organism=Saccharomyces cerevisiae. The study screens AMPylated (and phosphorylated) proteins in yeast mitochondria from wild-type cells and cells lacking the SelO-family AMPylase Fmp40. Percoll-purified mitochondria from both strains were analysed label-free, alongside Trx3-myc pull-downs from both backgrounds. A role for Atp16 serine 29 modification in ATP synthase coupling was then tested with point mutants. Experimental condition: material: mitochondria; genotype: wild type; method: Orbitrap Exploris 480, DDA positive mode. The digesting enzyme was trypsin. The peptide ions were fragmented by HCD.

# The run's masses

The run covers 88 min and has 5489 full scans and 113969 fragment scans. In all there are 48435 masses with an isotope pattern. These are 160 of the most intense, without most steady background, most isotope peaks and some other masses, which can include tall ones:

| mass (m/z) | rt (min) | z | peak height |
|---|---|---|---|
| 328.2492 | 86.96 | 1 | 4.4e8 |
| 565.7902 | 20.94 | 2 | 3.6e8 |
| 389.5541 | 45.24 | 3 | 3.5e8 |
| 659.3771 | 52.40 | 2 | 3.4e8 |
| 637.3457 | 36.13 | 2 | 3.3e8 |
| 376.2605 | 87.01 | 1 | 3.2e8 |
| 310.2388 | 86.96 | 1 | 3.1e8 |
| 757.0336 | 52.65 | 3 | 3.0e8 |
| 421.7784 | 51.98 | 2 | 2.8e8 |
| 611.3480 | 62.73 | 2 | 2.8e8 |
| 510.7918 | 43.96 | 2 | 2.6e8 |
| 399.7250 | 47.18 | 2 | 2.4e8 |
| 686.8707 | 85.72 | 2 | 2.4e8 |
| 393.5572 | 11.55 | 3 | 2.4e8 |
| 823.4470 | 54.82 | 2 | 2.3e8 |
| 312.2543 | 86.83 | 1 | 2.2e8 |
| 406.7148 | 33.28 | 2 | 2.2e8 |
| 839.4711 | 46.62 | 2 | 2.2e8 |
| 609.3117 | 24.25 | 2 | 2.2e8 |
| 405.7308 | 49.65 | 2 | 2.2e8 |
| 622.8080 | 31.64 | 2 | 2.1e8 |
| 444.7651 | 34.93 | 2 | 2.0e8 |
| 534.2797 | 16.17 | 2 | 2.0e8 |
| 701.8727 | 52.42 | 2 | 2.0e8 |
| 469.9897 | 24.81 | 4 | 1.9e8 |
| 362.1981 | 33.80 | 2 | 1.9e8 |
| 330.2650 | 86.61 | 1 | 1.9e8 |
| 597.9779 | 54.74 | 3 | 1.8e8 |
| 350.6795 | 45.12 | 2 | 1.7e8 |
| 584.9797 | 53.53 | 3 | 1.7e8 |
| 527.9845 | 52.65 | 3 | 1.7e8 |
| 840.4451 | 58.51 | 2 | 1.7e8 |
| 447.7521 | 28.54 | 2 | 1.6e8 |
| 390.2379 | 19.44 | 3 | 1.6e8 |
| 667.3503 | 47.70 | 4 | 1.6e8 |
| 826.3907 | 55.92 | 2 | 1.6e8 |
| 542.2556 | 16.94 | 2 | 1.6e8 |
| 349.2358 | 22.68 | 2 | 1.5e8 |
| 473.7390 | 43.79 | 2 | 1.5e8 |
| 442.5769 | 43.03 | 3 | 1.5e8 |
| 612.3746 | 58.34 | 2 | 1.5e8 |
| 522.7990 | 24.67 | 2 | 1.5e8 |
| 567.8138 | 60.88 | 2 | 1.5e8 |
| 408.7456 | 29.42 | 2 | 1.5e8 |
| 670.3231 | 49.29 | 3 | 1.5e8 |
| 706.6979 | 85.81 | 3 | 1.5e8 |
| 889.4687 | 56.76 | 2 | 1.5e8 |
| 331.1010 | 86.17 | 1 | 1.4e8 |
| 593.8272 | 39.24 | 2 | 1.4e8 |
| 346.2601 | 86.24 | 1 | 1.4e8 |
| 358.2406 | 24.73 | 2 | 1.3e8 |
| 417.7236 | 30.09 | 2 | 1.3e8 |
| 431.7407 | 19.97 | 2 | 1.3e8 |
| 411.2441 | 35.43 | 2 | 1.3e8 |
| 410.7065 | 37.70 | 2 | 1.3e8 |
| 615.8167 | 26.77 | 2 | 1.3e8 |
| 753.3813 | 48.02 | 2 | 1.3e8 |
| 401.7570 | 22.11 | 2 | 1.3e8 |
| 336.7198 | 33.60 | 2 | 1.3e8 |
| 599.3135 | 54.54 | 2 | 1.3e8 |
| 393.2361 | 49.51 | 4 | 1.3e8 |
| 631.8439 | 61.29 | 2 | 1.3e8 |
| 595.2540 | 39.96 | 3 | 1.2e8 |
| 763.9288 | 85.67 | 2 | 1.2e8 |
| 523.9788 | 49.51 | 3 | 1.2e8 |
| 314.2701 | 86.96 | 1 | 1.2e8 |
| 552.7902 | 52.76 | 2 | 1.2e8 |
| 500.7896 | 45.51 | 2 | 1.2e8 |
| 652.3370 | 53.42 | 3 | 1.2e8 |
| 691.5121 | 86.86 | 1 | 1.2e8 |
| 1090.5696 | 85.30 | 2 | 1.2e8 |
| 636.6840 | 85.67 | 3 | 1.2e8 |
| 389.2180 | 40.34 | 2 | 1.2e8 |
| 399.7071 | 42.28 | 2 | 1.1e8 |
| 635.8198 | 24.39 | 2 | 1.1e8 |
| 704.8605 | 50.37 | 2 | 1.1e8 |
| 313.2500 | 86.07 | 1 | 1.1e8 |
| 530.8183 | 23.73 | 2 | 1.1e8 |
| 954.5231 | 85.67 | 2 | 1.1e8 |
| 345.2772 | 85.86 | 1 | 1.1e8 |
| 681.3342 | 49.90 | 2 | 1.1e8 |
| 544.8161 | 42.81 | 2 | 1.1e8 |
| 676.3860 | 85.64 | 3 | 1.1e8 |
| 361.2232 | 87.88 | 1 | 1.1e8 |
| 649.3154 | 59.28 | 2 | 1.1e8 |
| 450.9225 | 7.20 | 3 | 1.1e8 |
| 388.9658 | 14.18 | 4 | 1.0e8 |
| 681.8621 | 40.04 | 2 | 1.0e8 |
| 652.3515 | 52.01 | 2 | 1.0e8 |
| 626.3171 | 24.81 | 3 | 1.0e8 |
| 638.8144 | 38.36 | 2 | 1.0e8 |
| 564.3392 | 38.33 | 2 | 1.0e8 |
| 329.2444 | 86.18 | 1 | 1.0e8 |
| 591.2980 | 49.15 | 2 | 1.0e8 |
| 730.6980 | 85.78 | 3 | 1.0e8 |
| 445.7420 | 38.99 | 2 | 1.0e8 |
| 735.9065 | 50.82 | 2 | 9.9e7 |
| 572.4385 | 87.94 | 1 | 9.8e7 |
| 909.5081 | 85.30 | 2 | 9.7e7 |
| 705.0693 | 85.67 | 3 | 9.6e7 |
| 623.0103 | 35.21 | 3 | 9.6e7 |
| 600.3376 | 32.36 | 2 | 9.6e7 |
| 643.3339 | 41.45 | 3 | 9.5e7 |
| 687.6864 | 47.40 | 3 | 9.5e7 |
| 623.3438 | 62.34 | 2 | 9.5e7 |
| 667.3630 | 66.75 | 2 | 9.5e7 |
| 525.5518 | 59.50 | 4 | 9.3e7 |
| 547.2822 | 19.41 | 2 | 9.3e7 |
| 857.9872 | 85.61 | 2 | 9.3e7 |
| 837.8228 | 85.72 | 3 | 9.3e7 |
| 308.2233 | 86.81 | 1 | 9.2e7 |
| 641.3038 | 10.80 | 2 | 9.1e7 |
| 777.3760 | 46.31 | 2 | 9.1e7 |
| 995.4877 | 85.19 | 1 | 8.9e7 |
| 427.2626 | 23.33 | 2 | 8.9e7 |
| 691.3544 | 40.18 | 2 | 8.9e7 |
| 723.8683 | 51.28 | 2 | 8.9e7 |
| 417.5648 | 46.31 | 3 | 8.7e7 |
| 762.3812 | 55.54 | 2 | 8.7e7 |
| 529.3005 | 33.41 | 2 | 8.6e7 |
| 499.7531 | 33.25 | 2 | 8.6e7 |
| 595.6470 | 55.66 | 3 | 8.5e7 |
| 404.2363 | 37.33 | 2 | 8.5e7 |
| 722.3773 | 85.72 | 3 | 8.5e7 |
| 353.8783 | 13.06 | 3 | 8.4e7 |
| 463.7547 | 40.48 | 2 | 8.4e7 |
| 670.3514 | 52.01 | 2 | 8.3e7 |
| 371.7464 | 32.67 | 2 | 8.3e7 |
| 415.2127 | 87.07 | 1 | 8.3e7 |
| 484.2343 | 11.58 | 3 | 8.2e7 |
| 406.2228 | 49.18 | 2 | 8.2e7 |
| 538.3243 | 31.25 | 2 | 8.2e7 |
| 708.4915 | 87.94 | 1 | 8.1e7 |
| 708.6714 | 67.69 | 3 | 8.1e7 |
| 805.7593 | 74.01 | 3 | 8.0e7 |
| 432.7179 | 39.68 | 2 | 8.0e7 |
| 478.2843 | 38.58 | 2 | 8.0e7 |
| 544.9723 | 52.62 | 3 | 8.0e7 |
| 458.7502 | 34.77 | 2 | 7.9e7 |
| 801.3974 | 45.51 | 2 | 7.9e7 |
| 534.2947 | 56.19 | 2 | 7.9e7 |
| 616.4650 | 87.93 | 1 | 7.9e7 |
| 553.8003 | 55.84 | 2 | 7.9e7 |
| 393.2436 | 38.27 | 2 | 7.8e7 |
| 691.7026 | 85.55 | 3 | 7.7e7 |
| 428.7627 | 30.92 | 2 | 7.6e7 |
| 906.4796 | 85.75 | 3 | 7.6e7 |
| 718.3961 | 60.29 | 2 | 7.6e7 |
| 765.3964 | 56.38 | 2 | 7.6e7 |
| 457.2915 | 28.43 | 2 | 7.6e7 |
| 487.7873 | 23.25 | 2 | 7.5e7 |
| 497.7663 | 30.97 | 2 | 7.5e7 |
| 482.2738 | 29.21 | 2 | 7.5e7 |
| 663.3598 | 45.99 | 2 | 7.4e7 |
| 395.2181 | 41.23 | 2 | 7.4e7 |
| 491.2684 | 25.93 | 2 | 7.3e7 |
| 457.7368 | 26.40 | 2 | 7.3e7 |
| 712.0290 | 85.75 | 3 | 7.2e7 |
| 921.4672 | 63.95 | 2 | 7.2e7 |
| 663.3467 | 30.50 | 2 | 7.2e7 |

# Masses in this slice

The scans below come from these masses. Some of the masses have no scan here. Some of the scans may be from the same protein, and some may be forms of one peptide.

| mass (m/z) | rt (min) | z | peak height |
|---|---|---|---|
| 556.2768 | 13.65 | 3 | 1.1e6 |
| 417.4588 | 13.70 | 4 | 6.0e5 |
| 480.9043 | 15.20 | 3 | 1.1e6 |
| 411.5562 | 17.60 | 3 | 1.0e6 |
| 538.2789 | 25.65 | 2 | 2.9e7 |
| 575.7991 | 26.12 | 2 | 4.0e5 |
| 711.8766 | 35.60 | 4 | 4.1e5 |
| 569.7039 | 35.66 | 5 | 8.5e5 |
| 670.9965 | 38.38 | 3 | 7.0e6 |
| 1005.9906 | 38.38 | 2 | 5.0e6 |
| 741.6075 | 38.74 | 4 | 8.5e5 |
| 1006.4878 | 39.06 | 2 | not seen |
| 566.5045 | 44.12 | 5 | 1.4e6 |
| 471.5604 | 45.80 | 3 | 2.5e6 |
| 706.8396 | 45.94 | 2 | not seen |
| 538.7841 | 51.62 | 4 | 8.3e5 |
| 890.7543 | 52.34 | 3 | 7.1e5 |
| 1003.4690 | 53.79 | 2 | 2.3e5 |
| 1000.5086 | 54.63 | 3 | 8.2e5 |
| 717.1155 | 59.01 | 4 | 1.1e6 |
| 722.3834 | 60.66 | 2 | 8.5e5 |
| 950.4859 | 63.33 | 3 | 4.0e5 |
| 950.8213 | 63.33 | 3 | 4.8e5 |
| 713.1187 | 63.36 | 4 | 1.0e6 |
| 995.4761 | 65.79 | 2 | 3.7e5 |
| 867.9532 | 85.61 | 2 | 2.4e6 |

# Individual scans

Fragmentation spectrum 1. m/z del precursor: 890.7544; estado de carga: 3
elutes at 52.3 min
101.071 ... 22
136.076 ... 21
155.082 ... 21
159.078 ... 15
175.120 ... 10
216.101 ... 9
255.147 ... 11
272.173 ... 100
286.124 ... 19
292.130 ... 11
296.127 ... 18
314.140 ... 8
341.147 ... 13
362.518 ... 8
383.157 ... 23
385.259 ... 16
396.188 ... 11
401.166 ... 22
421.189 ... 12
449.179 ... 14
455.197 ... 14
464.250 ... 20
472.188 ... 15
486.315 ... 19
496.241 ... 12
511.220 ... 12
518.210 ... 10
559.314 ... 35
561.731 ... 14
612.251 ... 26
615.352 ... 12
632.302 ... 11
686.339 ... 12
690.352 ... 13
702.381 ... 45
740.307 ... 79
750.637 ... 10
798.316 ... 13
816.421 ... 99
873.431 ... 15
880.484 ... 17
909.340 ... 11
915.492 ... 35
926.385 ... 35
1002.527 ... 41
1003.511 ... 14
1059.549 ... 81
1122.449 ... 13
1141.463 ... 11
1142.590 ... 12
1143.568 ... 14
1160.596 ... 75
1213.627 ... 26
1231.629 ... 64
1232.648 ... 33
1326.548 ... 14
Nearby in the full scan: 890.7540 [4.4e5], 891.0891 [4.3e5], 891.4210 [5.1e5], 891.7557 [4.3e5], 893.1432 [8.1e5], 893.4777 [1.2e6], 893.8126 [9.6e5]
Explained peaks:
y1	175.12
y2	272.17
y3	385.26
y5	615.35
y6	702.38
y7	816.42
y8	915.49
y9	1002.53
y10	1059.55
y11	1160.60
y12	1231.63
b4	341.15
b5	472.19
b7	798.32
b12	1326.55
y2-17	255.15
y11-18	1142.59
y11-17	1143.57
y12-18	1213.63
b8-17	909.34
a2	159.08
int(PG)	155.08
int(PGM)	286.12
int(YQ)	292.13
int(PSES)	401.17
int(YYQ)	455.20
int(PGMYY)	612.25
int(PGMYYQ)	740.31
Q immonium	101.07
Y immonium	136.08
Matches:
* DAPGMYYQPSESIATGSVNSETIPR	99%
Source protein: Large ribosomal subunit protein mL58 (MRPL20, P22354)

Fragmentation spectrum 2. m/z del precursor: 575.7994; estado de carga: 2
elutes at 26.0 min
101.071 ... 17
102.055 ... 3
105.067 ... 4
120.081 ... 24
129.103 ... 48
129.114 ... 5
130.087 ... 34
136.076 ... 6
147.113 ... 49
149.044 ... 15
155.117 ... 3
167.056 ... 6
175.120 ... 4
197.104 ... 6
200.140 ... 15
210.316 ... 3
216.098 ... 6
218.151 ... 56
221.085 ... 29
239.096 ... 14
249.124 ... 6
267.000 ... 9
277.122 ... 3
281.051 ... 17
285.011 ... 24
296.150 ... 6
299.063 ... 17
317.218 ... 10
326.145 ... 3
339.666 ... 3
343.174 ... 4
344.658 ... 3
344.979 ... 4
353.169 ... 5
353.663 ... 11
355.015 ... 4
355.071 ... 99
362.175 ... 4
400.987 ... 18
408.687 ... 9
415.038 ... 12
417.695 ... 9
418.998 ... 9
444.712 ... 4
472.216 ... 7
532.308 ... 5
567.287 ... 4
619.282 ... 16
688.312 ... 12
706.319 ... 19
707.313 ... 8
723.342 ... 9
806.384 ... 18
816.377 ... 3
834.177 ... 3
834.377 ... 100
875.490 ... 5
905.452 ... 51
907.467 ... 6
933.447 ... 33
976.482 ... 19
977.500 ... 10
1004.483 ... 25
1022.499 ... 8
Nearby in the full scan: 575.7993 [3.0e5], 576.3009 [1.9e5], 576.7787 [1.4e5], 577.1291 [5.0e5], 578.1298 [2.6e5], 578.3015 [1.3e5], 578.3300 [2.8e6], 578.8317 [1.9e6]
Explained peaks:
y1	147.11
y2	218.15
y3	317.22
y5	532.31
b3	343.17
b4	472.22
b5	619.28
b6	706.32
b6^2	353.66
b7	834.38
b7^2	417.70
b8	933.45
b9	1004.48
y1-18	129.10
y1-17	130.09
y2-18	200.14
b2-17	197.10
b3-17	326.15
b6-18	688.31
b6-18^2	344.66
b7-18^2	408.69
a7	806.38
a8	905.45
a9	976.48
p-17^2	567.29
int(SQ)	216.10
int(EF-28)	249.12
int(EF)	277.12
Q immonium	101.07
E immonium	102.06
F immonium	120.08
R immonium	129.11
Matches:
* GREEFSQVAK	99%
Source protein: Serine hydroxymethyltransferase, mitochondrial (SHM1, P37292)

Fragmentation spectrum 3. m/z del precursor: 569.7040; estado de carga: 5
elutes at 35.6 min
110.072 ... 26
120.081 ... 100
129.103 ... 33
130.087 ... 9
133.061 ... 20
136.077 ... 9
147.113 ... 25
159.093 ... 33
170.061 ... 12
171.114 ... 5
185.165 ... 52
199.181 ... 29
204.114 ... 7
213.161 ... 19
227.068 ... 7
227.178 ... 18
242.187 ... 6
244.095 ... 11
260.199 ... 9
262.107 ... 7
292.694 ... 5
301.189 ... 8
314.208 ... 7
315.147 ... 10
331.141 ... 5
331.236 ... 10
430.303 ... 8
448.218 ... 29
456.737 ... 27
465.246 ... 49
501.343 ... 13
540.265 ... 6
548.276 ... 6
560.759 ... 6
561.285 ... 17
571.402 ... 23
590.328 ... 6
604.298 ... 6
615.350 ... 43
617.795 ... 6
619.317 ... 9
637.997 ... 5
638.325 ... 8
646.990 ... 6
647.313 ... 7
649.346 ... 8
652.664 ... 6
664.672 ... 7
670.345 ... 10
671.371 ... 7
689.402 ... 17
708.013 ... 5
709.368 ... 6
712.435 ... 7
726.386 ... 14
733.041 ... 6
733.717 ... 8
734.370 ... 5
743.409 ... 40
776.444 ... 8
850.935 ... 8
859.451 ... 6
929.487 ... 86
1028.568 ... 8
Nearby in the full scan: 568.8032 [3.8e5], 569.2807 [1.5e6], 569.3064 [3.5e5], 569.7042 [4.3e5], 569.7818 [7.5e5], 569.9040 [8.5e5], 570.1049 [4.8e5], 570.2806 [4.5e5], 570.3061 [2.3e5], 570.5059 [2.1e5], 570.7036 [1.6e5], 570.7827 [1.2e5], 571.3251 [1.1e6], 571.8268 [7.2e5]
Explained peaks:
y1	147.11
y2	260.20
y3	331.24
y4	430.30
y5	501.34
y8	776.44
y17^2	859.45
y19^3	638.00
y20^3	670.35
b2	242.19
b5	590.33
b6	689.40
b18^3	652.66
b20^3	709.37
b21^3	733.04
y1-18	129.10
y1-17	130.09
y3-17	314.21
y8-64	712.44
b16-17^2	850.94
int(NFSV)	448.22
H immonium	110.07
F immonium	120.08
Matches:
* KINFSVFPGHQGGPHNHTIGAM[+15.9949]AVALK	99%
Source protein: Serine hydroxymethyltransferase, mitochondrial (SHM1, P37292)

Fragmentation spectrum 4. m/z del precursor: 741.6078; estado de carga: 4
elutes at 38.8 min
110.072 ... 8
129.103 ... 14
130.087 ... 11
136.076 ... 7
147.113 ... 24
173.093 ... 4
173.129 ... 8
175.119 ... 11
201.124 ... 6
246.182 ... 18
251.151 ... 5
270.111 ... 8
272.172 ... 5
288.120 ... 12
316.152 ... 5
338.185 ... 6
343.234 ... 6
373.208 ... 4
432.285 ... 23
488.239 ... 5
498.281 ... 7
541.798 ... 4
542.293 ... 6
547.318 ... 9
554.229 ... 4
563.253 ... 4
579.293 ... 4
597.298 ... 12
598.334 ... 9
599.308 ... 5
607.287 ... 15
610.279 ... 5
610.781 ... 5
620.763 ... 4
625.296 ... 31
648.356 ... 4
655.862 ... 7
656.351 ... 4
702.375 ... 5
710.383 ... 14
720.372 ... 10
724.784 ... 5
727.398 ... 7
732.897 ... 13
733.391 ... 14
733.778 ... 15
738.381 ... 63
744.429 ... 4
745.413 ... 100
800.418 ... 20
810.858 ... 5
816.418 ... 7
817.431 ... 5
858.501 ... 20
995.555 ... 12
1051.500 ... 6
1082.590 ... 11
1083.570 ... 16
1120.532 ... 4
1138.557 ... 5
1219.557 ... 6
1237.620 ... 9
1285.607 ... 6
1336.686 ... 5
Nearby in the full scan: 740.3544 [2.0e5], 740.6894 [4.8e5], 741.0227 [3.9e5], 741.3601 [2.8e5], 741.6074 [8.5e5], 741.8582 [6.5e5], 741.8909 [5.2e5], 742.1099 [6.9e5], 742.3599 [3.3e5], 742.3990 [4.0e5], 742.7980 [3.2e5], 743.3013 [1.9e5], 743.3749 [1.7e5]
Relative to scan 1, the neutral mass is about 293.16 Da heavier. Recurring here: scan 1's y1, y2, y6 and y7.
Explained peaks:
y1	175.12
y2	272.17
y6	702.38
y7	816.42
b10^2	610.28
H immonium	110.07
Y immonium	136.08
b10^2 13C	610.78
Matches:
* HRDAPGMYYQPSESIATGSVNSETIPR	60%
Source protein: Large ribosomal subunit protein mL58 (MRPL20, P22354), if the peptide is right

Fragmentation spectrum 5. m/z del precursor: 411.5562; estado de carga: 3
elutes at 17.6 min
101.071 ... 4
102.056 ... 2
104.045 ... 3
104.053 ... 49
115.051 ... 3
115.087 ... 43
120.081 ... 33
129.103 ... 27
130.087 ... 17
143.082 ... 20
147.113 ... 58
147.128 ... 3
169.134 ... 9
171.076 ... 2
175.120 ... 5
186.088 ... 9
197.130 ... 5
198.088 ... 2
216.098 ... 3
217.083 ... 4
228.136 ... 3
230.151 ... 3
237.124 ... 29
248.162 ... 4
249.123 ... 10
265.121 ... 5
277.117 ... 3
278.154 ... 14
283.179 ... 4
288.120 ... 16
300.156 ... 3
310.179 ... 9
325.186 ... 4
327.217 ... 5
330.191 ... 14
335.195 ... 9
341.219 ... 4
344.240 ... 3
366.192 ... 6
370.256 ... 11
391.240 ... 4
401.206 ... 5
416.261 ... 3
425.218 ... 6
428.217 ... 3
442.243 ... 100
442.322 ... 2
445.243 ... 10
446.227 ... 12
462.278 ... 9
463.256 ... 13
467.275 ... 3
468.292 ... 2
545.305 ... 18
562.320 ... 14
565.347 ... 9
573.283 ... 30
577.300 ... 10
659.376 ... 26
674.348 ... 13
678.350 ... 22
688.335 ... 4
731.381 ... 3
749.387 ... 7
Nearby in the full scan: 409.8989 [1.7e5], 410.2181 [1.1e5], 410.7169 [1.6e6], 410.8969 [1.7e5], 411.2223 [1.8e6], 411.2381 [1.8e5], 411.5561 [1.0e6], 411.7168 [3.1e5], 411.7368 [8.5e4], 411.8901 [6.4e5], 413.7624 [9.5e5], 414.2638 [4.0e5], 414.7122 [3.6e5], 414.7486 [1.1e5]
Explained peaks:
y1	147.11
y2	248.16
y3	335.20
y4	463.26
y5	562.32
y6	659.38
y6^2	330.19
b3	327.22
b4	442.24
b5	573.28
y1-18	129.10
y1-17	130.09
y2-18	230.15
y4-18	445.24
y4-17	446.23
b4-17	425.22
int(PV-28)	169.13
int(PV)	197.13
int(QS-18)	198.09
int(QS)	216.10
int(VQ)	228.14
int(PVQ)	325.19
Q immonium	101.07
M immonium	104.05
Matches:
* RGLDMPVQSTK isolated at M+1	99%
Source protein: Large ribosomal subunit protein mL58 (MRPL20, P22354)

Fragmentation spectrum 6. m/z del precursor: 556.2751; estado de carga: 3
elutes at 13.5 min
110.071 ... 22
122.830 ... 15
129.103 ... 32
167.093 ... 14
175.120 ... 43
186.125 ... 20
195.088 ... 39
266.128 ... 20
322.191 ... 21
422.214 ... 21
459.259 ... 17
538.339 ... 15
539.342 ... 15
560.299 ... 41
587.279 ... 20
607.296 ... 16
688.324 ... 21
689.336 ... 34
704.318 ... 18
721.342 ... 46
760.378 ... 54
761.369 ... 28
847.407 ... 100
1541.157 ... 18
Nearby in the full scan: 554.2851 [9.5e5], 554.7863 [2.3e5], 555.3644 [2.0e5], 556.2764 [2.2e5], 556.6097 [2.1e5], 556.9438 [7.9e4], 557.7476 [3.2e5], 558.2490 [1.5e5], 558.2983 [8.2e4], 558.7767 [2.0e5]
Explained peaks:
y1	175.12
y2	322.19
y4	560.30
y5	689.34
y6	760.38
y7	847.41
b2	195.09
b3	266.13
b5	422.21
b7	607.30
b8	721.34
b8-17	704.32
a2	167.09
H immonium	110.07
Matches:
* GHAGVQGNVSAETHFR	99%
Source protein: BolA-like protein 1 (BOL1, Q3E793)

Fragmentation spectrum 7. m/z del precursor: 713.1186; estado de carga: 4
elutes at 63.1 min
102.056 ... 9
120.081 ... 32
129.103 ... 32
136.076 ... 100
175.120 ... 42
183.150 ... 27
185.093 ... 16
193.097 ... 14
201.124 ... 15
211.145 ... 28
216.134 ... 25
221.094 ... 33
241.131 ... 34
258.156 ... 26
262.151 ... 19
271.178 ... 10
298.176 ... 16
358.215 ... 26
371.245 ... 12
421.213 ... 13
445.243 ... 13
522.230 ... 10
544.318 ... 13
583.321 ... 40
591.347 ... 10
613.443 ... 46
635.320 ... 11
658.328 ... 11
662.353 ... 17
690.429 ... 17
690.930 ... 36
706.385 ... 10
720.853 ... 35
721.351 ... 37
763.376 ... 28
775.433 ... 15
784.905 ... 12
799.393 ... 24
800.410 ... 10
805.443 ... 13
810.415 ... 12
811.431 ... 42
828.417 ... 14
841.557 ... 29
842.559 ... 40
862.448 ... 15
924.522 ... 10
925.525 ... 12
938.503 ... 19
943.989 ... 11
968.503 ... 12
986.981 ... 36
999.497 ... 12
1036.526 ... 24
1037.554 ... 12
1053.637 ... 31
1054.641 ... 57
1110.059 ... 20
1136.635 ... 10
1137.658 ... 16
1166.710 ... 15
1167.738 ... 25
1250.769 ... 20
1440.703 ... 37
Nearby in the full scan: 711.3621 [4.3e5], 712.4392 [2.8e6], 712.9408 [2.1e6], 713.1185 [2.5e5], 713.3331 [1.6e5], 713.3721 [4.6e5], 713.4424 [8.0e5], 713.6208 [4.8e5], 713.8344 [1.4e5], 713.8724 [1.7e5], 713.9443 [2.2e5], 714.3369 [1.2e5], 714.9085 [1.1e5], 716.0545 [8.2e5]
Explained peaks:
y1	175.12
y2	262.15
y4	522.23
y5	635.32
y6	763.38
y7	862.45
y8	999.50
y12	1440.70
y12^2	720.85
y13^2	784.91
y14^2	828.42
y17^2	986.98
y17^3	658.33
y18^2	1036.53
y19^2	1110.06
y21^3	810.42
b2	221.09
b4	421.21
a2	193.10
int(ISP)	298.18
int(PLF)	358.22
int(SPLF)	445.24
int(PLFVS)	544.32
E immonium	102.06
F immonium	120.08
Y immonium	136.08
y12^2 13C	721.35
Matches:
* YGISPLFVSMVSKPSEQHVQIMESR	99%
Source protein: Large ribosomal subunit protein mL58 (MRPL20, P22354)

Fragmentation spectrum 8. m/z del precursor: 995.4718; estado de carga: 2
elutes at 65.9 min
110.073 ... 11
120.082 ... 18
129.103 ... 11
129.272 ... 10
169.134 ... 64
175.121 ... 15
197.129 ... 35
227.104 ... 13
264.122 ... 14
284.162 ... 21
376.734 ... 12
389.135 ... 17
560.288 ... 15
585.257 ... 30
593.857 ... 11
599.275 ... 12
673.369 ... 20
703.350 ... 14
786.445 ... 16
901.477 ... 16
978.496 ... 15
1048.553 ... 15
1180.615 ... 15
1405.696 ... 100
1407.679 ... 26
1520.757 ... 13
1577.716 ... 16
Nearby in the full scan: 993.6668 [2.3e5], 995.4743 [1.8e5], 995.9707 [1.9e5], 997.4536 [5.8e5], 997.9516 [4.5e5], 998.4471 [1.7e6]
Explained peaks:
y1	175.12
y4	560.29
y5	673.37
y6	786.45
y7	901.48
y8	1048.55
y11	1405.70
y11^2	703.35
y13	1577.72
b2	197.13
b3	284.16
b6	585.26
a2	169.13
int(PE)	227.10
int(SEGD)	389.14
F immonium	120.08
Matches:
* PVSEGDPEMFDILQQER	99%
Source protein: Serine hydroxymethyltransferase, mitochondrial (SHM1, P37292)

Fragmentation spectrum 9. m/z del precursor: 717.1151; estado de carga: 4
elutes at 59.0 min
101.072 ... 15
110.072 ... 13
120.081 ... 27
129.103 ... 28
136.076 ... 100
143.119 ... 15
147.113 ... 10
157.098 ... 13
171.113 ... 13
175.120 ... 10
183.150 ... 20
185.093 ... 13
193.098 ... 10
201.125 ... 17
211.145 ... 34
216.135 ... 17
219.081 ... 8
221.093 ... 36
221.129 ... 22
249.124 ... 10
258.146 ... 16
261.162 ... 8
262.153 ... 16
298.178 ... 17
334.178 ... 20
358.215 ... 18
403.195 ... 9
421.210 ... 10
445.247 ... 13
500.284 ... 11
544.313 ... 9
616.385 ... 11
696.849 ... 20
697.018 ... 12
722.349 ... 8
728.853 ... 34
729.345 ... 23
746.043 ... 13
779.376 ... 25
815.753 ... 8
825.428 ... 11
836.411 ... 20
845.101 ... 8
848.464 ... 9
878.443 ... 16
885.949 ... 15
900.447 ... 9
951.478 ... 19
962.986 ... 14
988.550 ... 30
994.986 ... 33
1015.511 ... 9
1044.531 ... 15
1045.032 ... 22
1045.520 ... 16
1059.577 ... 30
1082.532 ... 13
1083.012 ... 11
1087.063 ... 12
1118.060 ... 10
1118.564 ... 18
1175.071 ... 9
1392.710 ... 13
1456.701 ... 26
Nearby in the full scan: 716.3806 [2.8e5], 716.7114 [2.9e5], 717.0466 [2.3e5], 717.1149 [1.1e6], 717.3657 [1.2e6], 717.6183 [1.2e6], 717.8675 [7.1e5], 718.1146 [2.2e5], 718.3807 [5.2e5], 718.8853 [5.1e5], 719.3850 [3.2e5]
Against scan 7, this peptide measures about 15.99 Da heavier. Recurring here: scan 7's b2, b4, y1 and y2. Shifted by that mass, divided by the ion's charge: scan 7's y6 to 779.38, y7 to 878.44, y12 to 1456.70, y12^2 to 728.85, y14^2 to 836.41.
Explained peaks:
y1	175.12
y2	262.15
y6	779.38
y7	878.44
y8	1015.51
y12	1456.70
y12^2	728.85
y14^2	836.41
y15^2	885.95
y16^2	951.48
y17^2	994.99
y19^2	1118.06
y21^3	815.75
b2	221.09
b3	334.18
b4	421.21
y12-64^2	696.85
y17-64^2	962.99
a2	193.10
int(GI-28)	143.12
int(SP-28)	157.10
int(GI)	171.11
int(PL-28)	183.15
int(SP)	185.09
int(IS)	201.13
int(PL)	211.15
int(SK)	216.14
int(SM)	219.08
int(GIS)	258.15
int(LF)	261.16
int(ISP)	298.18
int(PLF)	358.22
int(SPLF)	445.25
int(PLFVS)	544.31
Q immonium	101.07
H immonium	110.07
F immonium	120.08
Y immonium	136.08
y19^2 13C	1118.56
Matches:
* YGISPLFVSMVSKPSEQHVQIM[+15.9949]ESR	99%
Source protein: Large ribosomal subunit protein mL58 (MRPL20, P22354)

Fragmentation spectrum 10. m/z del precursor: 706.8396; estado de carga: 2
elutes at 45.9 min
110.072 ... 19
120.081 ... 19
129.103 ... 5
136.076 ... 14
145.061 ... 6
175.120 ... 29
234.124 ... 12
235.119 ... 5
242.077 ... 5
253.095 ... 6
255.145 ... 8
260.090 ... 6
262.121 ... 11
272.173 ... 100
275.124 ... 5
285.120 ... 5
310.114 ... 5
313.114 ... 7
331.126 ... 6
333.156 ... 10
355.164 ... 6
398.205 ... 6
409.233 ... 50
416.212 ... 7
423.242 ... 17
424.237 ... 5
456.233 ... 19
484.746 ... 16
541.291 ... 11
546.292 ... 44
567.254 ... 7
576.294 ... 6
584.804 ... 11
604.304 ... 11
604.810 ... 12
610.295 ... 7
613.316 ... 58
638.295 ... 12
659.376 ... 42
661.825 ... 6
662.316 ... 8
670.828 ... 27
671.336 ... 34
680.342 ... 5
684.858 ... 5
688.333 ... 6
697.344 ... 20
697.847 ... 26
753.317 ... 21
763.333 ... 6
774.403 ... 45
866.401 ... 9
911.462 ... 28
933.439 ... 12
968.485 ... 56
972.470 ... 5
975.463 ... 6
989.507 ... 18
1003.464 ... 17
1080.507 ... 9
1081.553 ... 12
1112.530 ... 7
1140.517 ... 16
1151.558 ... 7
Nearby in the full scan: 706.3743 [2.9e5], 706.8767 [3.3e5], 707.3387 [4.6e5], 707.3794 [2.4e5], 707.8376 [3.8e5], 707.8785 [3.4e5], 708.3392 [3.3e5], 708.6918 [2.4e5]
Explained peaks:
y6	763.33
y8	933.44
y9	1080.51
y10	1151.56
b2	262.12
b3	333.16
y1-18	129.10
a2	234.12
H immonium	110.07
F immonium	120.08
Y immonium	136.08
Matches:
* NFAFGLYNDSHK	90%
Source protein: BolA-like protein 1 (BOL1, Q3E793)

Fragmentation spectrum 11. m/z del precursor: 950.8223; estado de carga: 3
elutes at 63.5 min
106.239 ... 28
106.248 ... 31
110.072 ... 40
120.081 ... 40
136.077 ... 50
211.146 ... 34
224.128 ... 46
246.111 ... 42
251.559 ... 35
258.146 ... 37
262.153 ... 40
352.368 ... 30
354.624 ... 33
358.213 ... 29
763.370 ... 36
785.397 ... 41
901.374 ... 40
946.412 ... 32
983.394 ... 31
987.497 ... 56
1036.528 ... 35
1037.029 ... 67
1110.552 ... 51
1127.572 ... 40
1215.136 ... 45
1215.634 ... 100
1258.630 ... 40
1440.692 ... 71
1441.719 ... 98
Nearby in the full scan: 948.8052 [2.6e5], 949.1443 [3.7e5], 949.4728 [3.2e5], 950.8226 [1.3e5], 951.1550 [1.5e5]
Explained peaks:
y2	262.15
y6	763.37
y9	1127.57
y12	1440.69
y18^2	1036.53
y21^2	1215.14
y22^2	1258.63
y9-17	1110.55
int(GIS)	258.15
int(PLF)	358.21
H immonium	110.07
F immonium	120.08
Y immonium	136.08
y18^2 13C	1037.03
y21^2 13C	1215.63
Matches:
* YGISPLFVSMVSKPSEQHVQIMESR isolated at M+1	90%
Source protein: Large ribosomal subunit protein mL58 (MRPL20, P22354)

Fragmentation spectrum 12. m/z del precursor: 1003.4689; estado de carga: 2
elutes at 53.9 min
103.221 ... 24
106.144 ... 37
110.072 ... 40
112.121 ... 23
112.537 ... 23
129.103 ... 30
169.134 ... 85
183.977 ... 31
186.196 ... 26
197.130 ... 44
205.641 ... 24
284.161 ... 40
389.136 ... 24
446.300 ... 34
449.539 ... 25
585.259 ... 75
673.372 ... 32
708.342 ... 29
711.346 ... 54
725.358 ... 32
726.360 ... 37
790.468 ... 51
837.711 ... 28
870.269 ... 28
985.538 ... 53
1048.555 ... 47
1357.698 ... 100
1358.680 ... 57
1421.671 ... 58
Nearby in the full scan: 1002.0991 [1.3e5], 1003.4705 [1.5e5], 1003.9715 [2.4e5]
Relative to scan 8, the neutral mass is about 15.99 Da heavier. Shared peaks include scan 8's b2, b3, b6, y5 and y8. Moved by the same mass, divided by the ion's charge: scan 8's y11 to 1421.67, y11^2 to 711.35.
Explained peaks:
y5	673.37
y8	1048.56
y11	1421.67
y11^2	711.35
b2	197.13
b3	284.16
b6	585.26
a2	169.13
int(SEGD)	389.14
Matches:
* PVSEGDPEM[+15.9949]FDILQQER	80%
Source protein: Serine hydroxymethyltransferase, mitochondrial (SHM1, P37292), if the peptide is right

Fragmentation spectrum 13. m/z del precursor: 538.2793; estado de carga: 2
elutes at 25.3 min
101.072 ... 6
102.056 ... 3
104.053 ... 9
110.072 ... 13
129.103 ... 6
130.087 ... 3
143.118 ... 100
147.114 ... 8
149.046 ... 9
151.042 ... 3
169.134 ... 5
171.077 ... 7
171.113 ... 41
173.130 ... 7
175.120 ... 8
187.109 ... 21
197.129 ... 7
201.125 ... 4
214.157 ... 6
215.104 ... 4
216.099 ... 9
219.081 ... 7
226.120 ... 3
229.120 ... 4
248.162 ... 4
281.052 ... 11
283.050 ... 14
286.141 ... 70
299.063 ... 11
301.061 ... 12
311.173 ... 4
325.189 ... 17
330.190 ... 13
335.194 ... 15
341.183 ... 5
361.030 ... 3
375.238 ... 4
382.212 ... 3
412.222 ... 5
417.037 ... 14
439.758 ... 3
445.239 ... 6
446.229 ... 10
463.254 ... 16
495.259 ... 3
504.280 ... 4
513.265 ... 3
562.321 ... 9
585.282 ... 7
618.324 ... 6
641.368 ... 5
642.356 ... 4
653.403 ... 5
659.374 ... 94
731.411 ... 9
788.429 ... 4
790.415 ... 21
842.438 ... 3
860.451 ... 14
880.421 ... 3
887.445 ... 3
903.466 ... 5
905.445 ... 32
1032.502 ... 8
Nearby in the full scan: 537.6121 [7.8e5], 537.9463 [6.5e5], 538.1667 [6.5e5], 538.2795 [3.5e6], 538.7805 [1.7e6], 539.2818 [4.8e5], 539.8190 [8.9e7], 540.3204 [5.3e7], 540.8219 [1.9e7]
Explained peaks:
y1	147.11
y2	248.16
y3	335.19
y4	463.25
y5	562.32
y6	659.37
y6^2	330.19
y7	790.42
y8	905.45
b2	171.11
b3	286.14
y1-18	129.10
y1-17	130.09
y4-18	445.24
y4-17	446.23
y6-18	641.37
a2	143.12
int(PV-28)	169.13
int(PV)	197.13
int(LD-28)	201.13
int(QS)	216.10
int(LD)	229.12
int(PVQ)	325.19
int(PVQS)	412.22
int(PVQST)	513.27
Q immonium	101.07
M immonium	104.05
Matches:
* GLDMPVQSTK	99%
Source protein: Large ribosomal subunit protein mL58 (MRPL20, P22354)

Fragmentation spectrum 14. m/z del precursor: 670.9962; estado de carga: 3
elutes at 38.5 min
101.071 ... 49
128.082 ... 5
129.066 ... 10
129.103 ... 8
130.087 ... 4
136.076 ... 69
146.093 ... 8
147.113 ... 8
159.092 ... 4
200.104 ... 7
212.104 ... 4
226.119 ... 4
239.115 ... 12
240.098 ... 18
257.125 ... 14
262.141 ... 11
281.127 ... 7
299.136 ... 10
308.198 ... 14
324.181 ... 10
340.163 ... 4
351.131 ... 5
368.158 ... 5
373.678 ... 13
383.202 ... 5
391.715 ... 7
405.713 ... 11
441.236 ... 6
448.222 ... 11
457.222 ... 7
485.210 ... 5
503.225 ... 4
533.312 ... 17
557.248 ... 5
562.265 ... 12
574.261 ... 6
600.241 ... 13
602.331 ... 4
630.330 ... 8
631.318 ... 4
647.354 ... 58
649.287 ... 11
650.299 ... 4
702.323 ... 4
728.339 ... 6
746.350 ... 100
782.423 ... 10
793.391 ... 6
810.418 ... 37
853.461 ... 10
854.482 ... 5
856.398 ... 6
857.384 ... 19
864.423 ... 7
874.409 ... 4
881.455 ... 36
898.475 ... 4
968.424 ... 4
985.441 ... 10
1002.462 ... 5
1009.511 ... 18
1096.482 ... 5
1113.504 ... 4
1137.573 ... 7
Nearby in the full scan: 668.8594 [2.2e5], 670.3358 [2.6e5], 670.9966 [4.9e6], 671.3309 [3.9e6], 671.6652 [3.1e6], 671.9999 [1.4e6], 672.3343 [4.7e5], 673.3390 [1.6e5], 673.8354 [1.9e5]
Explained peaks:
y1	147.11
y2	262.14
y3	448.22
y4	562.27
y6	746.35
y6^2	373.68
y7	874.41
y8	1002.46
b3	308.20
b5	533.31
b6	647.35
b7	810.42
b8	881.46
b9	1009.51
b10	1137.57
y1-18	129.10
y1-17	130.09
y6-18	728.34
y7-18	856.40
y7-17	857.38
y8-17	985.44
y9-17	1113.50
y9-17^2	557.25
b6-17	630.33
b7-17	793.39
b8-17	864.42
a7	782.42
a8	853.46
int(AQ)	200.10
int(PQ)	226.12
int(QQ)	257.13
int(PSN-18)	281.13
int(PSN)	299.14
int(PQN)	340.16
int(PQNY)	503.23
int(PQNYA)	574.26
int(PSNWD)	600.24
int(PQNYAQ)	702.32
Q immonium	101.07
Y immonium	136.08
W immonium	159.09
Matches:
* PPLPQNYAQQQPSNWDK	99%
Source protein: Protein MGR2 (MGR2, Q02889)

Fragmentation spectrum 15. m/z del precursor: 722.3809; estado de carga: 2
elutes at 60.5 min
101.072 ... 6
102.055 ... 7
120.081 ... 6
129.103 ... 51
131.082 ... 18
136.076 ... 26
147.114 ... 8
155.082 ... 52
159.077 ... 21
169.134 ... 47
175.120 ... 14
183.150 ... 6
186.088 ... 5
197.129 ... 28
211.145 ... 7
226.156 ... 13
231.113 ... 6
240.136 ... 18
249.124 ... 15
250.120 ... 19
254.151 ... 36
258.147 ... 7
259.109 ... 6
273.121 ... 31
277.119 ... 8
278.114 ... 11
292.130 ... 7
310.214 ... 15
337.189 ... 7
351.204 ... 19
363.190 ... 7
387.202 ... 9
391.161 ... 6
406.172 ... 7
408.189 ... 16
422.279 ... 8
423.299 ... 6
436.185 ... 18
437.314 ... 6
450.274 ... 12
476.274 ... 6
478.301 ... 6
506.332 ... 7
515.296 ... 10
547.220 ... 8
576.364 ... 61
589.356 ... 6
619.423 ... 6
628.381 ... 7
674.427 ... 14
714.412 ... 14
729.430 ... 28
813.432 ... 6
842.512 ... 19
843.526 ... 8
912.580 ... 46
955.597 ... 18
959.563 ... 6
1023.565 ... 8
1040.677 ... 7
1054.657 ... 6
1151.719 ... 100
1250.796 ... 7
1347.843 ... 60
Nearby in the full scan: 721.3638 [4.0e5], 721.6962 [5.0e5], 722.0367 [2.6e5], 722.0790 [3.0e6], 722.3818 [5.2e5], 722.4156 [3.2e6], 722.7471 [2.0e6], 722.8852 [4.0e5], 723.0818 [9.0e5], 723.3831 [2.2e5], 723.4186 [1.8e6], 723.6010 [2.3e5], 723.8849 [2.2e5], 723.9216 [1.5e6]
Explained peaks:
y1	147.11
y7	813.43
y9	1023.57
y1-18	129.10
F immonium	120.08
Y immonium	136.08
Matches:
* YGISPLFVSM[+15.9949]VSK	15%
* KSFLLGSTSSSSSR	10%
Source protein: Large ribosomal subunit protein mL58 (MRPL20, P22354), if the peptide is right

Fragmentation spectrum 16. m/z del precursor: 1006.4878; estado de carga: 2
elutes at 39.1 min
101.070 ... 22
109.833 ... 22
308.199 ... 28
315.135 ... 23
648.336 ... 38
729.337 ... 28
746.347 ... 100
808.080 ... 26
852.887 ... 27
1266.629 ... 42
Against scan 14, the neutral mass is about 0.99 Da heavier. The peaks in common include scan 14's b3 and y6. Moved by the same mass: scan 14's b6 to 648.34.
Explained peaks:
y6	746.35
y14^2	852.89
b3	308.20
b6	648.34
b11	1266.63
Q immonium	101.07
Matches:
* PPLPQN[+0.9840]YAQQQPSNWDK	60%
Source protein: Protein MGR2 (MGR2, Q02889), if the peptide is right

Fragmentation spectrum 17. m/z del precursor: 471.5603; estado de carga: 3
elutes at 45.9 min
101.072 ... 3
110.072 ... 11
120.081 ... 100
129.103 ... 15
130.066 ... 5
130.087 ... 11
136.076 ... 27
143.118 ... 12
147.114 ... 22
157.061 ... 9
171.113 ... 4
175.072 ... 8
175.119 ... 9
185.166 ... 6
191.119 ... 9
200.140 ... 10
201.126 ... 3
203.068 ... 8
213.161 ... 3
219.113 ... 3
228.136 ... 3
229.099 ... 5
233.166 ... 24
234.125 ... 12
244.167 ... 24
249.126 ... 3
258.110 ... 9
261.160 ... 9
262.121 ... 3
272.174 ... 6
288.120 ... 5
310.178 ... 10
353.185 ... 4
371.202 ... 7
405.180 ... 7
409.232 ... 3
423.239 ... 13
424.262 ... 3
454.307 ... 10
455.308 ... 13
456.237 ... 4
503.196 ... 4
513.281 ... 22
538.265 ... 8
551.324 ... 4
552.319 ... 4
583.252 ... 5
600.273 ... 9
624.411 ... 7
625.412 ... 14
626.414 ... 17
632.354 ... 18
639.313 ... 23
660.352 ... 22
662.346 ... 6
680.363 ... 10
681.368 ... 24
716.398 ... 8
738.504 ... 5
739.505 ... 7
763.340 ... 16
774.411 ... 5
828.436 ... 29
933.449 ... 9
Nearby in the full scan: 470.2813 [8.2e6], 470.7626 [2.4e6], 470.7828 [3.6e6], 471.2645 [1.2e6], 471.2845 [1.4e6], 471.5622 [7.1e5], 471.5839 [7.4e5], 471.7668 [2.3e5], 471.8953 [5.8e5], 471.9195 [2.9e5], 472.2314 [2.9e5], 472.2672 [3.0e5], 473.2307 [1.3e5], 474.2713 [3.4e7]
The same neutral mass as scan 10, at another charge and at about the same time. Shared peaks include scan 10's b2, y6 and y8.
Explained peaks:
y1	147.11
y3	371.20
y5	600.27
y6	763.34
y8	933.45
b2	262.12
y1-18	129.10
y1-17	130.09
y5-17	583.25
a2	234.13
H immonium	110.07
F immonium	120.08
Y immonium	136.08
Matches:
* NFAFGLYNDSHK	99%
Source protein: BolA-like protein 1 (BOL1, Q3E793)

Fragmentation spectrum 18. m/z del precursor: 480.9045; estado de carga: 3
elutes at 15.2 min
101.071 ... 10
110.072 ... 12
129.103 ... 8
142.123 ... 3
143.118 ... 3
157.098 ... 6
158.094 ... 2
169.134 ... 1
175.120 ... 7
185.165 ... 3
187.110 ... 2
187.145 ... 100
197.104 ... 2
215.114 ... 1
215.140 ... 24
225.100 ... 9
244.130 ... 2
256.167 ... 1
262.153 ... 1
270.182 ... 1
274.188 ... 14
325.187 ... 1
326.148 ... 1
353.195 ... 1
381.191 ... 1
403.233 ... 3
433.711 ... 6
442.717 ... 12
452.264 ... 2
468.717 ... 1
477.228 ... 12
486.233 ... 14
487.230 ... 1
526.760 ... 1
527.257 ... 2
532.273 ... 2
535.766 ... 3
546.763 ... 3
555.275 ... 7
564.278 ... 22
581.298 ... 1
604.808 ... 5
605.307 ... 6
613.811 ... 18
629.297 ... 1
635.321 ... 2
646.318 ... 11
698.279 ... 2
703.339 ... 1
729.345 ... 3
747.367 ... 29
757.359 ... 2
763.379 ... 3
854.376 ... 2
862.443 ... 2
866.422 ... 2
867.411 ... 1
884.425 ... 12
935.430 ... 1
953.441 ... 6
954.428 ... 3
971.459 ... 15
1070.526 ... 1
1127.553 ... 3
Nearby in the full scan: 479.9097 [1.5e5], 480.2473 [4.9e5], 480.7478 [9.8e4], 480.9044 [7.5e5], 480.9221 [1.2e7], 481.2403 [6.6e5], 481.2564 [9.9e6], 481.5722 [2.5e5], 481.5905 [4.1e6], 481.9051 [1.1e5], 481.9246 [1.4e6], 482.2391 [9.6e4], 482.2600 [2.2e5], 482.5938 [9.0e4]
Compared with scan 7, this peptide measures about 1408.75 Da lighter. The peaks in common include scan 7's y1, y2, y5, y6 and y7.
Explained peaks:
y1	175.12
y2	262.15
y5	635.32
y6	763.38
y7	862.44
y9	1127.55
y9^2	564.28
y1-17	158.09
y9-18^2	555.28
a2	157.10
Q immonium	101.07
H immonium	110.07
Matches:
* PSEQHVQIMESR	60%
Source protein: Large ribosomal subunit protein mL58 (MRPL20, P22354), if the peptide is right

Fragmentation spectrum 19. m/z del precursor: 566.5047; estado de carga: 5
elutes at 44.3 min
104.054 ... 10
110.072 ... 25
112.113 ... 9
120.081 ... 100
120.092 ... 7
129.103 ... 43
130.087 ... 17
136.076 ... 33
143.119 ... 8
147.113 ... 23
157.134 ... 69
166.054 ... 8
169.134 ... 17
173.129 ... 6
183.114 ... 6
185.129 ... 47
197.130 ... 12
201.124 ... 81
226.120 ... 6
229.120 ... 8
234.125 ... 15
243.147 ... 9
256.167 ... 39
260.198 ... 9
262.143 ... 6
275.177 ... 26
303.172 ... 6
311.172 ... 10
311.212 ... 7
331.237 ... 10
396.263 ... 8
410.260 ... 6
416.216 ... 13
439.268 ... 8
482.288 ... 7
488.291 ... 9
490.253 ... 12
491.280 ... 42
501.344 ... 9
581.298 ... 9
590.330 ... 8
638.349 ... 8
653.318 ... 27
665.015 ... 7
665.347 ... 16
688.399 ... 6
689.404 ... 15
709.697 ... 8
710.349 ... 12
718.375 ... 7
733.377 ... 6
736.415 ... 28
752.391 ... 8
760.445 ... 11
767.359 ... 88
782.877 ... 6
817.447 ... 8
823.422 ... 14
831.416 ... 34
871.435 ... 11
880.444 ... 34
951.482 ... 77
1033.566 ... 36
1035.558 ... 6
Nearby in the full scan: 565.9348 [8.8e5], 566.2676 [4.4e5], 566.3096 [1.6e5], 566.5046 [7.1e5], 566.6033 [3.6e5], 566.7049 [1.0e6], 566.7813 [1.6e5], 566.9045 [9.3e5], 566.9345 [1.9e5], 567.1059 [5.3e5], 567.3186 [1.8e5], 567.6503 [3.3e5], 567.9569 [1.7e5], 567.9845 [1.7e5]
Relative to scan 3, this peptide measures about 16.00 Da lighter. The peaks in common include scan 3's b5, b6, y1, y2, y3 and y5. Shifted by that mass, divided by the ion's charge: that scan's y8 to 760.45, y20^3 to 665.02.
Explained peaks:
y1	147.11
y2	260.20
y3	331.24
y5	501.34
y8	760.45
y20^3	665.02
b5	590.33
b6	689.40
y1-18	129.10
y1-17	130.09
b4-18^2	243.15
M immonium	104.05
H immonium	110.07
F immonium	120.08
y20^3 13C	665.35
Matches:
* KINFSVFPGHQGGPHNHTIGAMAVALK	90%
Source protein: Serine hydroxymethyltransferase, mitochondrial (SHM1, P37292)

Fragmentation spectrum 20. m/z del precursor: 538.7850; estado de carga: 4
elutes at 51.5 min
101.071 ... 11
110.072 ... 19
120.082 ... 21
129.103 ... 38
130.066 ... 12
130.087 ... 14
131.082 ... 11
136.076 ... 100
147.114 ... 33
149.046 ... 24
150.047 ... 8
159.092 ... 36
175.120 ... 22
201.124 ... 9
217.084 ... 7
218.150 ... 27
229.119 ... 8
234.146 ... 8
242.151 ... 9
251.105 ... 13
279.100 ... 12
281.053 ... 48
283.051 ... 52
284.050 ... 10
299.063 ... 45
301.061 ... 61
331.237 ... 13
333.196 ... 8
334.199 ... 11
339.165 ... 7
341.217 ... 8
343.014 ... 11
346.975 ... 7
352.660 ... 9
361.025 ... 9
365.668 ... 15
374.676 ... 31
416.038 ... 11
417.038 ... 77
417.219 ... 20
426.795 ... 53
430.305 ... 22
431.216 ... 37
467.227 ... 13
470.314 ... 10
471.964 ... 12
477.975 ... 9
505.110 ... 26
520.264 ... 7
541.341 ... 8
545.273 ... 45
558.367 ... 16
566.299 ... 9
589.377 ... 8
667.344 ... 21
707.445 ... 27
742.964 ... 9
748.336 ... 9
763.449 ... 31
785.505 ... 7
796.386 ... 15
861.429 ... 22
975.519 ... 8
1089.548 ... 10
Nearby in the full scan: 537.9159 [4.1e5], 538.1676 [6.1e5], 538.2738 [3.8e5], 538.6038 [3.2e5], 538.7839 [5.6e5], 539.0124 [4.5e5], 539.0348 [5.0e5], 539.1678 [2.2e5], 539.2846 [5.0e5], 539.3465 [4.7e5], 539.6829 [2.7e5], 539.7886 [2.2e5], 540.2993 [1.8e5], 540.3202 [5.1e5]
Explained peaks:
y1	147.11
y2	218.15
y3	331.24
y4	430.31
y5	558.37
y7	785.51
b7	748.34
b7^2	374.68
b8	861.43
b8^2	431.22
b10	1089.55
b10^2	545.27
y1-18	129.10
y1-17	130.09
y2-17	201.12
y5-17	541.34
b7-18^2	365.67
Q immonium	101.07
H immonium	110.07
Y immonium	136.08
Matches:
* HVDHTTGLIDYDNLQVLAK	90%
Source protein: Serine hydroxymethyltransferase, mitochondrial (SHM1, P37292)

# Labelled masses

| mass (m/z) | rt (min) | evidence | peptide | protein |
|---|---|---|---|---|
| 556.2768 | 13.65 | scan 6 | GHAGVQGNVSAETHFR | BOL1 |
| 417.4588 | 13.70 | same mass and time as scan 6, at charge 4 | GHAGVQGNVSAETHFR | BOL1 |
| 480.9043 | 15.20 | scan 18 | PSEQHVQIMESR (uncertain) | MRPL20, if the peptide is right |
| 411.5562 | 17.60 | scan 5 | RGLDMPVQSTK isolated at M+1 | MRPL20 |
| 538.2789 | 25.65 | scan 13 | GLDMPVQSTK | MRPL20 |
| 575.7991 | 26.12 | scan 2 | GREEFSQVAK | SHM1 |
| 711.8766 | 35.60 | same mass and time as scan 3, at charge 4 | KINFSVFPGHQGGPHNHTIGAM[+15.9949]AVALK | SHM1 |
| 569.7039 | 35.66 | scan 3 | KINFSVFPGHQGGPHNHTIGAM[+15.9949]AVALK | SHM1 |
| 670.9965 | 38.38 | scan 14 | PPLPQNYAQQQPSNWDK | MGR2 |
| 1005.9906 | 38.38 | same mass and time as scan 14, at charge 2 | PPLPQNYAQQQPSNWDK | MGR2 |
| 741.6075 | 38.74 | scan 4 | HRDAPGMYYQPSESIATGSVNSETIPR (uncertain) | MRPL20, if the peptide is right |
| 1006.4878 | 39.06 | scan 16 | PPLPQN[+0.9840]YAQQQPSNWDK (uncertain) | MGR2, if the peptide is right |
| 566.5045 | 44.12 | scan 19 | KINFSVFPGHQGGPHNHTIGAMAVALK | SHM1 |
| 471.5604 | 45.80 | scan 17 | NFAFGLYNDSHK | BOL1 |
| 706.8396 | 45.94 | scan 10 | NFAFGLYNDSHK | BOL1 |
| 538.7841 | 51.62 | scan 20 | HVDHTTGLIDYDNLQVLAK | SHM1 |
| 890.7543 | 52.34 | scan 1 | DAPGMYYQPSESIATGSVNSETIPR | MRPL20 |
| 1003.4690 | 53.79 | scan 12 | PVSEGDPEM[+15.9949]FDILQQER (uncertain) | SHM1, if the peptide is right |
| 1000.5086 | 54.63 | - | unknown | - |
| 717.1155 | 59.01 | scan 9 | YGISPLFVSMVSKPSEQHVQIM[+15.9949]ESR | MRPL20 |
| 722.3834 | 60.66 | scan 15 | YGISPLFVSM[+15.9949]VSK (only a guess) | MRPL20, if the peptide is right |
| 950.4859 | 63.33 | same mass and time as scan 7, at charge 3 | YGISPLFVSMVSKPSEQHVQIMESR | MRPL20 |
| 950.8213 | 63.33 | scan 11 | YGISPLFVSMVSKPSEQHVQIMESR isolated at M+1 | MRPL20 |
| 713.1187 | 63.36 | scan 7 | YGISPLFVSMVSKPSEQHVQIMESR | MRPL20 |
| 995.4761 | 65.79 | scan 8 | PVSEGDPEMFDILQQER | SHM1 |
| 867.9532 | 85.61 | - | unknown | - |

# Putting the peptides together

- Scans 1, 5, 7, 9, 11 and 13: 4 peptides of Large ribosomal subunit protein mL58 (MRPL20, P22354). These scans cover residues 49-73, 83-93 and 142-166 of its 195 residues. Scans 4, 15 and 18 may belong here too.
- Scans 2, 3, 8, 19 and 20: 4 peptides of Serine hydroxymethyltransferase, mitochondrial (SHM1, P37292). These scans cover residues 32-48, 181-199, 298-324 and 421-430 of its 490 residues. Scan 12 may belong here too.
- Scans 6, 10 and 17: 2 peptides of BolA-like protein 1 (BOL1, Q3E793). These scans cover residues 29-40 and 43-58 of its 110 residues.